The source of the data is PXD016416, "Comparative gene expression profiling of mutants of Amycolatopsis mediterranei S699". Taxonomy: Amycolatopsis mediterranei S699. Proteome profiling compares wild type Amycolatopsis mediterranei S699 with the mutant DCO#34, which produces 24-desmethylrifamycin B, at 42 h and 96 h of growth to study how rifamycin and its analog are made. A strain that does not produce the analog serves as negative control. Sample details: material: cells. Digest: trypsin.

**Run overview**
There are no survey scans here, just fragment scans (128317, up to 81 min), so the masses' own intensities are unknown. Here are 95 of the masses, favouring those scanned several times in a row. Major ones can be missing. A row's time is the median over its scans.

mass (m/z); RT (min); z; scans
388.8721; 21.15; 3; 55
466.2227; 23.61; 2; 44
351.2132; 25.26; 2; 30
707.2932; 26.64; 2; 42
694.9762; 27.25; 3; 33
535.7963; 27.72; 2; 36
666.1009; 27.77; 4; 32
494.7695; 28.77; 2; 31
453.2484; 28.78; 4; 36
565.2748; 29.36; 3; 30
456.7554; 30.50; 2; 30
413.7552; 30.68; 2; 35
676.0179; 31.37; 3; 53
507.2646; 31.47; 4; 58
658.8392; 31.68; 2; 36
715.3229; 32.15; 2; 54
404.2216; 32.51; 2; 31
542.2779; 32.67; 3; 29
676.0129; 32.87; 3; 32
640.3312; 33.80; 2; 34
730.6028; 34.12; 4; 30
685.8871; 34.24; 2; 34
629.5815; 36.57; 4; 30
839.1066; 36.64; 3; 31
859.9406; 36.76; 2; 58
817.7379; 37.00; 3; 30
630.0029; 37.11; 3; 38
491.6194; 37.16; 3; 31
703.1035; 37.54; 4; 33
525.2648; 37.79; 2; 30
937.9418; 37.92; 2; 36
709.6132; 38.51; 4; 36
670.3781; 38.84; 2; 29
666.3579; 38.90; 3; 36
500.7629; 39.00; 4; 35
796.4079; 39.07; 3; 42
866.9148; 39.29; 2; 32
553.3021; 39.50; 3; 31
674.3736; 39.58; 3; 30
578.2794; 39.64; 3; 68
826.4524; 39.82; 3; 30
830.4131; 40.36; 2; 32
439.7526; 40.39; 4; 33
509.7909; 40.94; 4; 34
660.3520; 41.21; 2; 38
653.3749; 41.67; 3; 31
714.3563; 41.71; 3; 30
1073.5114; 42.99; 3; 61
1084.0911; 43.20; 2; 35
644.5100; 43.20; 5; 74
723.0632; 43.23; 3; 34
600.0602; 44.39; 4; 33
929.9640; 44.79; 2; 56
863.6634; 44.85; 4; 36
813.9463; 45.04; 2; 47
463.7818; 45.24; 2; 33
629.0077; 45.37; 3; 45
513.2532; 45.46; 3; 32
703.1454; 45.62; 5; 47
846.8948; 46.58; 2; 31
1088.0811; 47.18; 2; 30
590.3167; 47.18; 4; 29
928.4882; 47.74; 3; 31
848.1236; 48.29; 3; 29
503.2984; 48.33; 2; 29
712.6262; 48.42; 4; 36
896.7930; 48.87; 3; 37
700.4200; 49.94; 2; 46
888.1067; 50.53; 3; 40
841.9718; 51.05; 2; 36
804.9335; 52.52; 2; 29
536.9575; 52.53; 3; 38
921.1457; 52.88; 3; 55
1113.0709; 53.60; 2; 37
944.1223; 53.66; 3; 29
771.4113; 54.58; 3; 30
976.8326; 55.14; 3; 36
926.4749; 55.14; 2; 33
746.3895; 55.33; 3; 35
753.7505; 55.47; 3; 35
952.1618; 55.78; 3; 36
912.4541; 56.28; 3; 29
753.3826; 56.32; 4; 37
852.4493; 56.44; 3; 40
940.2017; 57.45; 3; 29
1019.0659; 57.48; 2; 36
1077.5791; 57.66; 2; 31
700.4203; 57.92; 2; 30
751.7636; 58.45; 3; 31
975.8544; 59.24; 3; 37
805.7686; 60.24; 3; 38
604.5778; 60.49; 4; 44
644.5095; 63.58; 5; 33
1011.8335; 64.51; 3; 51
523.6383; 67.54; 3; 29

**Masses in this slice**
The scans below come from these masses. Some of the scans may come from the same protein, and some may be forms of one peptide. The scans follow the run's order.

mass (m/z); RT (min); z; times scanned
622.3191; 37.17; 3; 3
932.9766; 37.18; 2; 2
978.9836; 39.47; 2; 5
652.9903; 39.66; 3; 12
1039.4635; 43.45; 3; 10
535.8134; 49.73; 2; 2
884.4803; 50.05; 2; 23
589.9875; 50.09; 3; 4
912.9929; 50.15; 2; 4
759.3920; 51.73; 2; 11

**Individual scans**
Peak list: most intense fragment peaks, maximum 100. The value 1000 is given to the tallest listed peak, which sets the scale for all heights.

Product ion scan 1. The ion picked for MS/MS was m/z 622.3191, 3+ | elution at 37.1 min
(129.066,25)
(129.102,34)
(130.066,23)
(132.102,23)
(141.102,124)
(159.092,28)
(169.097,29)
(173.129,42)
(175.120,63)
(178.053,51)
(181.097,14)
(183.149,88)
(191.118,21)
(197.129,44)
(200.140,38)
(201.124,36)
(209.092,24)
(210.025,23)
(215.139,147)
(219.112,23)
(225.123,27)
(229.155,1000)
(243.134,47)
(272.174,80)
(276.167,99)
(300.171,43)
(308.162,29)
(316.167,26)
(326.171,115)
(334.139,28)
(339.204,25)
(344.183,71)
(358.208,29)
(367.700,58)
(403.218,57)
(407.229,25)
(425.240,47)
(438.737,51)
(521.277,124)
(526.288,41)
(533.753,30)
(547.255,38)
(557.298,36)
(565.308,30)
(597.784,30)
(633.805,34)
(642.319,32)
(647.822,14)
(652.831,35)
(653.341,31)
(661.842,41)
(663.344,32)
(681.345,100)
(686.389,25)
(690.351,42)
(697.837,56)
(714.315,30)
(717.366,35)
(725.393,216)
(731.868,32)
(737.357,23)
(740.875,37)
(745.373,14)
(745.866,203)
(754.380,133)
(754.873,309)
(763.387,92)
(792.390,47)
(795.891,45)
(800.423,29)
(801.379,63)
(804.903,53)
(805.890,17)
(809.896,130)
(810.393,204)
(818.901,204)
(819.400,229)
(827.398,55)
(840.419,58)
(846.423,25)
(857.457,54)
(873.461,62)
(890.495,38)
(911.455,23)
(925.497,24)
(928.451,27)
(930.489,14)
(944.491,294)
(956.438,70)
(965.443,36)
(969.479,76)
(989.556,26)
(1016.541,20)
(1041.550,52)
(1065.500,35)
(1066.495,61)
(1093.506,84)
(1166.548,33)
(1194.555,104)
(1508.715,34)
Putative peptide: ELTVTHEIRNEGEQPI (prob. 0.99)
From: Aldose 1-epimerase (RAM_43300, A0A9R0P693)
Peak identities: 132.102 (y1); 229.155 (y2); 243.134 (b2); 344.183 (b3); 681.345 (b6); 810.393 (b7); 661.842 (b11^2); 690.351 (b12^2); 1508.715 (b13); 754.873 (b13^2); 818.901 (b14^2); 339.204 (y3-H2O); 225.123 (b2-H2O); 326.171 (b3-H2O); 425.240 (b4-H2O); 526.288 (b5-H2O); 663.344 (b6-H2O); 792.390 (b7-H2O); 652.831 (b11-H2O^2); 745.866 (b13-H2O^2); 809.896 (b14-H2O^2); 215.139 (a2); 173.129 (int(TV-CO)); 201.124 (int(TV)); 819.400 (b14^2 M+1)

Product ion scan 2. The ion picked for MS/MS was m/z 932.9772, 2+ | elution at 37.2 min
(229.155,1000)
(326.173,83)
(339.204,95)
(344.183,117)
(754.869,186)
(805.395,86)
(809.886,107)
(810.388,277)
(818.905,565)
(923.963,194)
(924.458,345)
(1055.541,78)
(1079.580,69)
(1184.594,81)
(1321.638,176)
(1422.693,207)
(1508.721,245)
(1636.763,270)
Same neutral mass as scan 1, in a different charge state and at about the same time. The peaks in common include scan 1's b3, b7, b13, b13^2, b14^2 and y2.
Putative peptide: ELTVTHEIRNEGEQPI (prob. 0.99)
From: Aldose 1-epimerase (RAM_43300, A0A9R0P693)
Peak identities: 229.155 (y2); 1055.541 (y9); 1184.594 (y10); 1321.638 (y11); 1422.693 (y12); 344.183 (b3); 810.388 (b7); 1079.580 (b9); 1508.721 (b13); 754.869 (b13^2); 1636.763 (b14); 818.905 (b14^2); 339.204 (y3-H2O); 326.173 (b3-H2O); 809.886 (b14-H2O^2); 923.963 (precursor-H2O^2); 924.458 (precursor-NH3^2)

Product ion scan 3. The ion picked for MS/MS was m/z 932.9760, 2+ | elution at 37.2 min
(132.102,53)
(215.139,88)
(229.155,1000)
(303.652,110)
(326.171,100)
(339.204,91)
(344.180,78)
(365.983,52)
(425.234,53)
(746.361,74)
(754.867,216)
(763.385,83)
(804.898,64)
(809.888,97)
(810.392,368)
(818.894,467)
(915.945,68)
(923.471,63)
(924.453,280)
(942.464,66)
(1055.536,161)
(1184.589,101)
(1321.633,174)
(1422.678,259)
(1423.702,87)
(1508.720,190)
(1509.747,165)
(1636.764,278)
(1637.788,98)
Same neutral mass as scan 1, at another charge and at about the same time. Recurring here: scan 1's b3, b7, b13, b13^2, b14^2, y1 and y2.
Putative peptide: ELTVTHEIRNEGEQPI (prob. 0.99)
From: Aldose 1-epimerase (RAM_43300, A0A9R0P693)
Peak identities: 132.102 (y1); 229.155 (y2); 942.464 (y8); 1055.536 (y9); 1184.589 (y10); 1321.633 (y11); 1422.678 (y12); 344.180 (b3); 810.392 (b7); 923.471 (b8); 1508.720 (b13); 754.867 (b13^2); 1636.764 (b14); 818.894 (b14^2); 326.171 (b3-H2O); 425.234 (b4-H2O); 746.361 (b13-NH3^2); 809.888 (b14-H2O^2); 215.139 (a2); 924.453 (precursor-NH3^2)

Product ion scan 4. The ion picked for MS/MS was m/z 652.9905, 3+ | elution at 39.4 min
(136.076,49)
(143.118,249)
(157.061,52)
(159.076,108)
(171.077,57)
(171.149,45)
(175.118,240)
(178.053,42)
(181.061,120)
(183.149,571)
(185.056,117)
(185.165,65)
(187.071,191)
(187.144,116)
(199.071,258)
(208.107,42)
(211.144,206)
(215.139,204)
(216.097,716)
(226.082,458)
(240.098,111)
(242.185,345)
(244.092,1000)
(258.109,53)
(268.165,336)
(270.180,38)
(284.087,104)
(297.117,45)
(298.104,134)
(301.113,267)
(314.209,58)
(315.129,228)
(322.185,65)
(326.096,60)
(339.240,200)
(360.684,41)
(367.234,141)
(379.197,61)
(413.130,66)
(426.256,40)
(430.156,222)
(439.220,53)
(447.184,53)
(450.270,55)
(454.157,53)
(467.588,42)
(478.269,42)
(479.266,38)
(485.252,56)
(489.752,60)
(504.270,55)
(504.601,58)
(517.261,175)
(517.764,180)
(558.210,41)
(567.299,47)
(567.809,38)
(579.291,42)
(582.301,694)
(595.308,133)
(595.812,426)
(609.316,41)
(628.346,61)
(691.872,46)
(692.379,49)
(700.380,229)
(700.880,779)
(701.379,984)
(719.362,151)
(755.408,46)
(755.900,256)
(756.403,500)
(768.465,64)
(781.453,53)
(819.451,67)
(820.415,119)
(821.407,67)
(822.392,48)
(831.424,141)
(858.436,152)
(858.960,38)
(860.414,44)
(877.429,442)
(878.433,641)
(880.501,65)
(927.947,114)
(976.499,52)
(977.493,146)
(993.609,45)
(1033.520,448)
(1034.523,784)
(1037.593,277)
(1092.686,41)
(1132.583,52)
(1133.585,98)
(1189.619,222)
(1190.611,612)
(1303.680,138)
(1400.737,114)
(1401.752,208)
Putative peptide: NEGEQPIGVGVGTHPYFR (prob. 0.99)
From: Aldose 1-epimerase (RAM_43300, A0A9R0P693)
Peak identities: 175.118 (y1); 322.185 (y2); 485.252 (y3); 582.301 (y4); 719.362 (y5); 820.415 (y6); 877.429 (y7); 439.220 (y7^2); 976.499 (y8); 1033.520 (y9); 517.261 (y9^2); 1132.583 (y10); 1189.619 (y11); 595.308 (y11^2); 700.380 (y13^2); 244.092 (b2); 301.113 (b3); 430.156 (b4); 558.210 (b5); 860.414 (y7-NH3); 691.872 (y13-NH3^2); 755.408 (y14-H2O^2); 755.900 (y14-NH3^2); 226.082 (b2-H2O); 284.087 (b3-NH3); 413.130 (b4-NH3); 216.097 (a2); 268.165 (int(PIG)); 270.180 (int(IGV)); 297.117 (int(GEQ-H2O)); 315.129 (int(GEQ)); 367.234 (int(PIGV)); 136.076 (imm. Y); 517.764 (y9^2 M+1); 692.379 (y13-NH3^2 M+1)

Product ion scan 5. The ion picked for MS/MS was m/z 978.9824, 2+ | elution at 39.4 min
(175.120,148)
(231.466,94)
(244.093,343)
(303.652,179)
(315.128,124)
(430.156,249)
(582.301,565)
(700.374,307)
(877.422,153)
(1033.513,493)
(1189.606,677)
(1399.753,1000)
The same neutral mass as scan 4, in a different charge state and at about the same time. Shared peaks include scan 4's b2, b4, y1, y4, y7, y9, y11 and y13^2.
Putative peptide: NEGEQPIGVGVGTHPYFR (prob. 0.90)
From: Aldose 1-epimerase (RAM_43300, A0A9R0P693)
Peak identities: 175.120 (y1); 582.301 (y4); 877.422 (y7); 1033.513 (y9); 1189.606 (y11); 1399.753 (y13); 700.374 (y13^2); 244.093 (b2); 430.156 (b4); 315.128 (int(GEQ))

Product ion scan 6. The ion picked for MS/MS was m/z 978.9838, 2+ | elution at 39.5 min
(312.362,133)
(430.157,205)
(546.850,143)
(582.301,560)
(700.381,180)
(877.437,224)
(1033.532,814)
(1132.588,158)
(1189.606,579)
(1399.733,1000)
Same precursor as scan 5 and at about the same time. Recurring here: that scan's b4, y4, y7, y9, y11, y13 and y13^2.
Putative peptide: NEGEQPIGVGVGTHPYFR (prob. 0.90)
From: Aldose 1-epimerase (RAM_43300, A0A9R0P693)
Peak identities: 582.301 (y4); 877.437 (y7); 1033.532 (y9); 1132.588 (y10); 1189.606 (y11); 1399.733 (y13); 700.381 (y13^2); 430.157 (b4)

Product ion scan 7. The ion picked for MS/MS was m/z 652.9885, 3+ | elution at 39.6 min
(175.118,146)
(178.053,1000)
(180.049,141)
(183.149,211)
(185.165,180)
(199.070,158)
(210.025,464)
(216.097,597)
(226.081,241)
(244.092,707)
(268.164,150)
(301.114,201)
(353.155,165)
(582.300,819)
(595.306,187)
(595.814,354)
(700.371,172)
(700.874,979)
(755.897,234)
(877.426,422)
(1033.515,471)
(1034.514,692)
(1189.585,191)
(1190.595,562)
The same precursor as scan 4 and at about the same time. Recurring here: scan 4's b2, b3, y1, y4, y7, y9, y11^2 and y13^2.
Putative peptide: NEGEQPIGVGVGTHPYFR (prob. 0.90)
From: Aldose 1-epimerase (RAM_43300, A0A9R0P693)
Peak identities: 175.118 (y1); 582.300 (y4); 877.426 (y7); 1033.515 (y9); 595.306 (y11^2); 700.371 (y13^2); 244.092 (b2); 301.114 (b3); 755.897 (y14-NH3^2); 226.081 (b2-H2O); 216.097 (a2); 268.164 (int(PIG))

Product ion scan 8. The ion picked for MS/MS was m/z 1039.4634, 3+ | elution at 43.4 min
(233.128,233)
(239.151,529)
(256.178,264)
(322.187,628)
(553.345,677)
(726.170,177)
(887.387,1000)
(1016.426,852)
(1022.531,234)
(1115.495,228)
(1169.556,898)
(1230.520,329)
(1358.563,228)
Putative peptide: VRPSLPDEQM[Oxidation]PYAEEQDVEGTEYDFR (prob. 0.90)
From: Aldose 1-epimerase (RAM_43300, A0A9R0P693)
Peak identities: 322.187 (y2); 887.387 (y7); 1016.426 (y8); 1115.495 (y9); 1230.520 (y10); 1358.563 (y11); 256.178 (b2); 553.345 (b5); 1022.531 (b9); 1169.556 (b10); 239.151 (b2-NH3)

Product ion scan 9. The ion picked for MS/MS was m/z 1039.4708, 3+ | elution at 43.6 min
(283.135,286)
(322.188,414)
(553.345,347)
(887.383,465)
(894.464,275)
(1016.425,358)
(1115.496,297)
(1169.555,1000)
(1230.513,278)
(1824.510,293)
The same precursor as scan 8 and at about the same time. Shared peaks include that scan's b5, b10, y2, y7, y8, y9 and y10.
Putative peptide: VRPSLPDEQM[Oxidation]PYAEEQDVEGTEYDFR (prob. 0.90)
From: Aldose 1-epimerase (RAM_43300, A0A9R0P693)
Peak identities: 322.188 (y2); 887.383 (y7); 1016.425 (y8); 1115.496 (y9); 1230.513 (y10); 553.345 (b5); 894.464 (b8); 1169.555 (b10)

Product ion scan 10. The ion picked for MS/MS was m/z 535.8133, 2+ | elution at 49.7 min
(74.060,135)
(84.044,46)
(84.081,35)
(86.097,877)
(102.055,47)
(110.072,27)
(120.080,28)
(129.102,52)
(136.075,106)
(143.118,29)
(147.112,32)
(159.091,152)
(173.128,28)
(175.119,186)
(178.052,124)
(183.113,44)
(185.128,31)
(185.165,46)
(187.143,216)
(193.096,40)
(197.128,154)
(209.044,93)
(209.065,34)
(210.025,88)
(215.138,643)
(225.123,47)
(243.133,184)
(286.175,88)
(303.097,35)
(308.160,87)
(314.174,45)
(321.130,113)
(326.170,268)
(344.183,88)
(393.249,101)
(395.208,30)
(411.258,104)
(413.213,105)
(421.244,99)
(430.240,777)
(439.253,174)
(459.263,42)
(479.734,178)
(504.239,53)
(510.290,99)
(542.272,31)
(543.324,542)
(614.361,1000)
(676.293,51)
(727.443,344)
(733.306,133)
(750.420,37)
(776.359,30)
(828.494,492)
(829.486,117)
Putative peptide: ELTLALPASR (prob. 0.99)
From: Aldose 1-epimerase (RAM_43300, A0A9R0P693)
Peak identities: 175.119 (y1); 430.240 (y4); 543.324 (y5); 614.361 (y6); 727.443 (y7); 828.494 (y8); 243.133 (b2); 344.183 (b3); 413.213 (y4-NH3); 225.123 (b2-H2O); 326.170 (b3-H2O); 439.253 (b4-H2O); 510.290 (b5-H2O); 102.055 (a1); 215.138 (a2); 185.128 (int(LA)); 286.175 (int(TLA)); 74.060 (imm. T); 84.044 (imm. E-H2O); 86.097 (imm. L/I)

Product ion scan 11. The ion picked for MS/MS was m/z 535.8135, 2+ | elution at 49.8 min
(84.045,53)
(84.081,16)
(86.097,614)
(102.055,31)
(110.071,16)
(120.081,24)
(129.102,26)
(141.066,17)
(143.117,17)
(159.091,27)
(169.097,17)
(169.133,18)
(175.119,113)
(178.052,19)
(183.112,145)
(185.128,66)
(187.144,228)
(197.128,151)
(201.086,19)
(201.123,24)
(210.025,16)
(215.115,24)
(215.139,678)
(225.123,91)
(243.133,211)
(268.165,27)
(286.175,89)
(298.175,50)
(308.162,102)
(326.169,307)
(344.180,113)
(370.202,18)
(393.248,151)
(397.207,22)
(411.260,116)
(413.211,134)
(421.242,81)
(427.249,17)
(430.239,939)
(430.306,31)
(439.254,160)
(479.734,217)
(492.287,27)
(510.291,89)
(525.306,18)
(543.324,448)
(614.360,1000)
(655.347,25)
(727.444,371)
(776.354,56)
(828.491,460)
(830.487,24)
Same precursor as scan 10 and at about the same time. Recurring here: that scan's b2, b3, y1, y4, y5, y6, y7 and y8.
Putative peptide: ELTLALPASR (prob. 0.99)
From: Aldose 1-epimerase (RAM_43300, A0A9R0P693)
Peak identities: 175.119 (y1); 430.239 (y4); 543.324 (y5); 614.360 (y6); 727.444 (y7); 828.491 (y8); 243.133 (b2); 344.180 (b3); 413.211 (y4-NH3); 225.123 (b2-H2O); 326.169 (b3-H2O); 439.254 (b4-H2O); 510.291 (b5-H2O); 102.055 (a1); 215.139 (a2); 169.097 (int(PA)); 185.128 (int(LA)); 268.165 (int(TLA-H2O)); 286.175 (int(TLA)); 84.045 (imm. E-H2O); 86.097 (imm. L/I)

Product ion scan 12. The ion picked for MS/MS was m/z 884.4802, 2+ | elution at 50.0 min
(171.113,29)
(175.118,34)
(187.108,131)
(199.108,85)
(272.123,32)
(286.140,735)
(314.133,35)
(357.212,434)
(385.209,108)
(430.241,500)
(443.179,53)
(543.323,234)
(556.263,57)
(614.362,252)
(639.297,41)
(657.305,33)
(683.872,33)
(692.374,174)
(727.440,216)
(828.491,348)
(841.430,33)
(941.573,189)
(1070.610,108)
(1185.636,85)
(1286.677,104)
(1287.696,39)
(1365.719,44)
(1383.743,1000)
Against scan 11, this peptide measures about 697.33 Da heavier. Shared peaks include scan 11's y1, y4, y5, y6, y7 and y8.
Putative peptide: IGDVPTDELTLALPASR (prob. 0.99)
From: Aldose 1-epimerase (RAM_43300, A0A9R0P693)
Peak identities: 175.118 (y1); 430.241 (y4); 543.323 (y5); 614.362 (y6); 727.440 (y7); 828.491 (y8); 941.573 (y9); 1070.610 (y10); 1185.636 (y11); 1286.677 (y12); 1383.743 (y13); 692.374 (y13^2); 171.113 (b2); 286.140 (b3); 385.209 (b4); 1365.719 (y13-H2O); 683.872 (y13-NH3^2); 357.212 (a4); 199.108 (int(PT)); 272.123 (int(GDV)); 314.133 (int(PTD)); 443.179 (int(PTDE)); 556.263 (int(PTDEL)); 657.305 (int(PTDELT))

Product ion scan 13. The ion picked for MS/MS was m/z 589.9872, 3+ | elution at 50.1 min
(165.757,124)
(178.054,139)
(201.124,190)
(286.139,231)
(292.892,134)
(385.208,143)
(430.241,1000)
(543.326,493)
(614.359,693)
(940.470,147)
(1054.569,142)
Same neutral mass as scan 12, in a different charge state and at about the same time. Recurring here: scan 12's b3, b4, y4, y5 and y6.
Putative peptide: IGDVPTDELTLALPASR (prob. 0.90)
From: Aldose 1-epimerase (RAM_43300, A0A9R0P693)
Peak identities: 430.241 (y4); 543.326 (y5); 614.359 (y6); 286.139 (b3); 385.208 (b4); 940.470 (b9)

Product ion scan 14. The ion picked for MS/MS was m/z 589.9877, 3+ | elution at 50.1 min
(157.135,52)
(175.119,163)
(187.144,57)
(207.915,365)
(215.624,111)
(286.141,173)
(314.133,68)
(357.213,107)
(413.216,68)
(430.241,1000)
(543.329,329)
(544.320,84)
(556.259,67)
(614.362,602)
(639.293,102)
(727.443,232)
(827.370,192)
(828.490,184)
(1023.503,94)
The same precursor as scan 13 and at about the same time. Recurring here: scan 13's b3, y4, y5 and y6.
Putative peptide: IGDVPTDELTLALPASR (prob. 0.99)
From: Aldose 1-epimerase (RAM_43300, A0A9R0P693)
Peak identities: 175.119 (y1); 430.241 (y4); 215.624 (y4^2); 543.329 (y5); 614.362 (y6); 727.443 (y7); 828.490 (y8); 286.141 (b3); 827.370 (b8); 413.216 (y4-NH3); 1023.503 (b10-H2O); 314.133 (int(PTD)); 556.259 (int(PTDEL))

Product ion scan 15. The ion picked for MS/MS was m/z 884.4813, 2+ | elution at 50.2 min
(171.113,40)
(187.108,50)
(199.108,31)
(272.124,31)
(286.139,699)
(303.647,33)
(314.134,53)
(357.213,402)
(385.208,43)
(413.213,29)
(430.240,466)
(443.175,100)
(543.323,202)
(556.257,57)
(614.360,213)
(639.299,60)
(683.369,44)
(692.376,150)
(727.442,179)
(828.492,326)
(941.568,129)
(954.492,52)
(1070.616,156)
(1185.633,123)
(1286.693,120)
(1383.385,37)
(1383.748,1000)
Same precursor as scan 12 and at about the same time. The peaks in common include that scan's y6, y7, y8, y9, y10, y12, y13 and y13^2.
Putative peptide: IGDVPTDELTLALPASR (prob. 0.99)
From: Aldose 1-epimerase (RAM_43300, A0A9R0P693)
Peak identities: 430.240 (y4); 543.323 (y5); 614.360 (y6); 727.442 (y7); 828.492 (y8); 941.568 (y9); 1070.616 (y10); 1286.693 (y12); 1383.748 (y13); 692.376 (y13^2); 171.113 (b2); 286.139 (b3); 385.208 (b4); 413.213 (y4-NH3); 683.369 (y13-H2O^2); 357.213 (a4); 199.108 (int(PT)); 272.124 (int(GDV)); 314.134 (int(PTD)); 443.175 (int(PTDE)); 556.257 (int(PTDEL))

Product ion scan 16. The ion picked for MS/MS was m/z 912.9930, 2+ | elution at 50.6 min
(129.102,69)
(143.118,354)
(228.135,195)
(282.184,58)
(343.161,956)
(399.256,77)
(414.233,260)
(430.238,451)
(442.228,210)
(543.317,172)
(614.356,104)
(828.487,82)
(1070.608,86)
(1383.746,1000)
Against scan 15, the neutral mass is about 57.02 Da heavier. Recurring here: that scan's y4, y5, y6, y8, y10 and y13. Shifted by that mass: that scan's b2 to 228.135, b3 to 343.161, b4 to 442.228.
Putative peptide: [Carbamidomethyl]-IGDVPTDELTLALPASR (prob. 0.70) or another sequence or form (prob. 0.30)
From: Aldose 1-epimerase (RAM_43300, A0A9R0P693), if the peptide is right
Peak identities: 430.238 (y4); 543.317 (y5); 614.356 (y6); 828.487 (y8); 1070.608 (y10); 1383.746 (y13); 228.135 (b2); 343.161 (b3); 442.228 (b4); 143.118 (a1); 414.233 (a4); 399.256 (int(LTLA))

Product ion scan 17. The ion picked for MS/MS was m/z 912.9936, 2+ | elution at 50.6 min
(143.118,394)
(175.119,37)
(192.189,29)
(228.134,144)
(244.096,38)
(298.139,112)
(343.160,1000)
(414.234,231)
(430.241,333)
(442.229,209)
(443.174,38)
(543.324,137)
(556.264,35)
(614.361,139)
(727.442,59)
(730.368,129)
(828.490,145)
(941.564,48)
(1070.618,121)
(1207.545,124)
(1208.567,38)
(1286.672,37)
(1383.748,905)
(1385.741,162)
Compared with scan 15, the neutral mass is about 57.02 Da heavier. Recurring here: that scan's y4, y5, y6, y7, y8, y9, y10 and y13. Shifted by that mass: that scan's b2 to 228.134, b3 to 343.160, b4 to 442.229.
Putative peptide: [Carbamidomethyl]-IGDVPTDELTLALPASR (prob. 0.70) or another sequence or form (prob. 0.30)
From: Aldose 1-epimerase (RAM_43300, A0A9R0P693), if the peptide is right
Peak identities: 175.119 (y1); 430.241 (y4); 543.324 (y5); 614.361 (y6); 727.442 (y7); 828.490 (y8); 941.564 (y9); 1070.618 (y10); 1383.748 (y13); 228.134 (b2); 343.160 (b3); 442.229 (b4); 143.118 (a1); 414.234 (a4); 443.174 (int(PTDE)); 556.264 (int(PTDEL))

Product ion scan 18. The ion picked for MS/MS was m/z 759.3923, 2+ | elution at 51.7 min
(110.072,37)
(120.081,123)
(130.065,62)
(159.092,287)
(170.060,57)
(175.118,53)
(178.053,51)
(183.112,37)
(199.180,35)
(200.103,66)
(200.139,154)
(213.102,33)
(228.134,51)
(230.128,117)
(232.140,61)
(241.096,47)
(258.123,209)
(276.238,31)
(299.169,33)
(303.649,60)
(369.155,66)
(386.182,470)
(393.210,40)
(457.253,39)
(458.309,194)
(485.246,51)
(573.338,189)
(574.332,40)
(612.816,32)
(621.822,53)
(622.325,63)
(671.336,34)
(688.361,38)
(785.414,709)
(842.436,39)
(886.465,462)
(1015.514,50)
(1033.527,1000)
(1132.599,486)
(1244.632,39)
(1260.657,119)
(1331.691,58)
Putative peptide: WAQVFTPDDLIGR (prob. 0.99)
From: Aldose 1-epimerase (RAM_43300, A0A9R0P693)
Peak identities: 175.118 (y1); 232.140 (y2); 458.309 (y4); 573.338 (y5); 688.361 (y6); 785.414 (y7); 393.210 (y7^2); 886.465 (y8); 1033.527 (y9); 1132.599 (y10); 1260.657 (y11); 1331.691 (y12); 258.123 (b2); 386.182 (b3); 485.246 (b4); 671.336 (y6-NH3); 1015.514 (y9-H2O); 621.822 (y11-H2O^2); 369.155 (b3-NH3); 230.128 (a2); 457.253 (a4); 200.103 (int(AQ)); 200.139 (int(QV-CO)); 228.134 (int(QV)); 299.169 (int(AQV)); 120.081 (imm. F); 159.092 (imm. W); 622.325 (y11-H2O^2 M+1)

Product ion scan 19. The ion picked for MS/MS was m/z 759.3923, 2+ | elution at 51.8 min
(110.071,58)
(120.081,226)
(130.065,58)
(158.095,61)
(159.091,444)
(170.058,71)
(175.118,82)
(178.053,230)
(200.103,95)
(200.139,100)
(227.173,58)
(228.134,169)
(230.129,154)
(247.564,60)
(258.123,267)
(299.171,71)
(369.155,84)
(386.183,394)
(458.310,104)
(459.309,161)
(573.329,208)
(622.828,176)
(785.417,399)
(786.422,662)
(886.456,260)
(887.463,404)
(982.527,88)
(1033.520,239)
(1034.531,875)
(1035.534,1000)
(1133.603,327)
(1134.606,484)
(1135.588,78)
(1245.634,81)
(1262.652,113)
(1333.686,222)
The same precursor as scan 18 and at about the same time. Shared peaks include scan 18's b2, b3, y1, y4, y5, y7, y8 and y9.
Putative peptide: WAQVFTPDDLIGR (prob. 0.99)
From: Aldose 1-epimerase (RAM_43300, A0A9R0P693)
Peak identities: 175.118 (y1); 458.310 (y4); 573.329 (y5); 785.417 (y7); 886.456 (y8); 1033.520 (y9); 258.123 (b2); 386.183 (b3); 158.095 (y1-NH3); 369.155 (b3-NH3); 230.129 (a2); 299.171 (int(AQV)); 120.081 (imm. F); 159.091 (imm. W)

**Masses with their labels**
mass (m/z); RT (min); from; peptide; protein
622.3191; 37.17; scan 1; ELTVTHEIRNEGEQPI; Aldose 1-epimerase (A0A9R0P693)
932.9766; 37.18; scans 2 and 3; ELTVTHEIRNEGEQPI; Aldose 1-epimerase (A0A9R0P693)
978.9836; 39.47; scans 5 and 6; NEGEQPIGVGVGTHPYFR; Aldose 1-epimerase (A0A9R0P693)
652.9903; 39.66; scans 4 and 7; NEGEQPIGVGVGTHPYFR; Aldose 1-epimerase (A0A9R0P693)
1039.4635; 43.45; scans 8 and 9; VRPSLPDEQM[Oxidation]PYAEEQDVEGTEYDFR; Aldose 1-epimerase (A0A9R0P693)
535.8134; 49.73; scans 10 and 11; ELTLALPASR; Aldose 1-epimerase (A0A9R0P693)
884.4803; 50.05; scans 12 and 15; IGDVPTDELTLALPASR; Aldose 1-epimerase (A0A9R0P693)
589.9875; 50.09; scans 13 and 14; IGDVPTDELTLALPASR; Aldose 1-epimerase (A0A9R0P693)
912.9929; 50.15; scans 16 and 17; [Carbamidomethyl]-IGDVPTDELTLALPASR (uncertain); Aldose 1-epimerase (A0A9R0P693), if the peptide is right
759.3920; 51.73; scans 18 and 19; WAQVFTPDDLIGR; Aldose 1-epimerase (A0A9R0P693)

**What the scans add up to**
- Scans 1, 2, 3, 4, 5, 6, 7, 8, 9, 10, 11, 12, 13, 14, 15, 18 and 19: 6 peptides of Aldose 1-epimerase (RAM_43300, A0A9R0P693). These scans cover residues 134-203 and 249-261 of its 301 residues. Scans 16 and 17 may belong here too.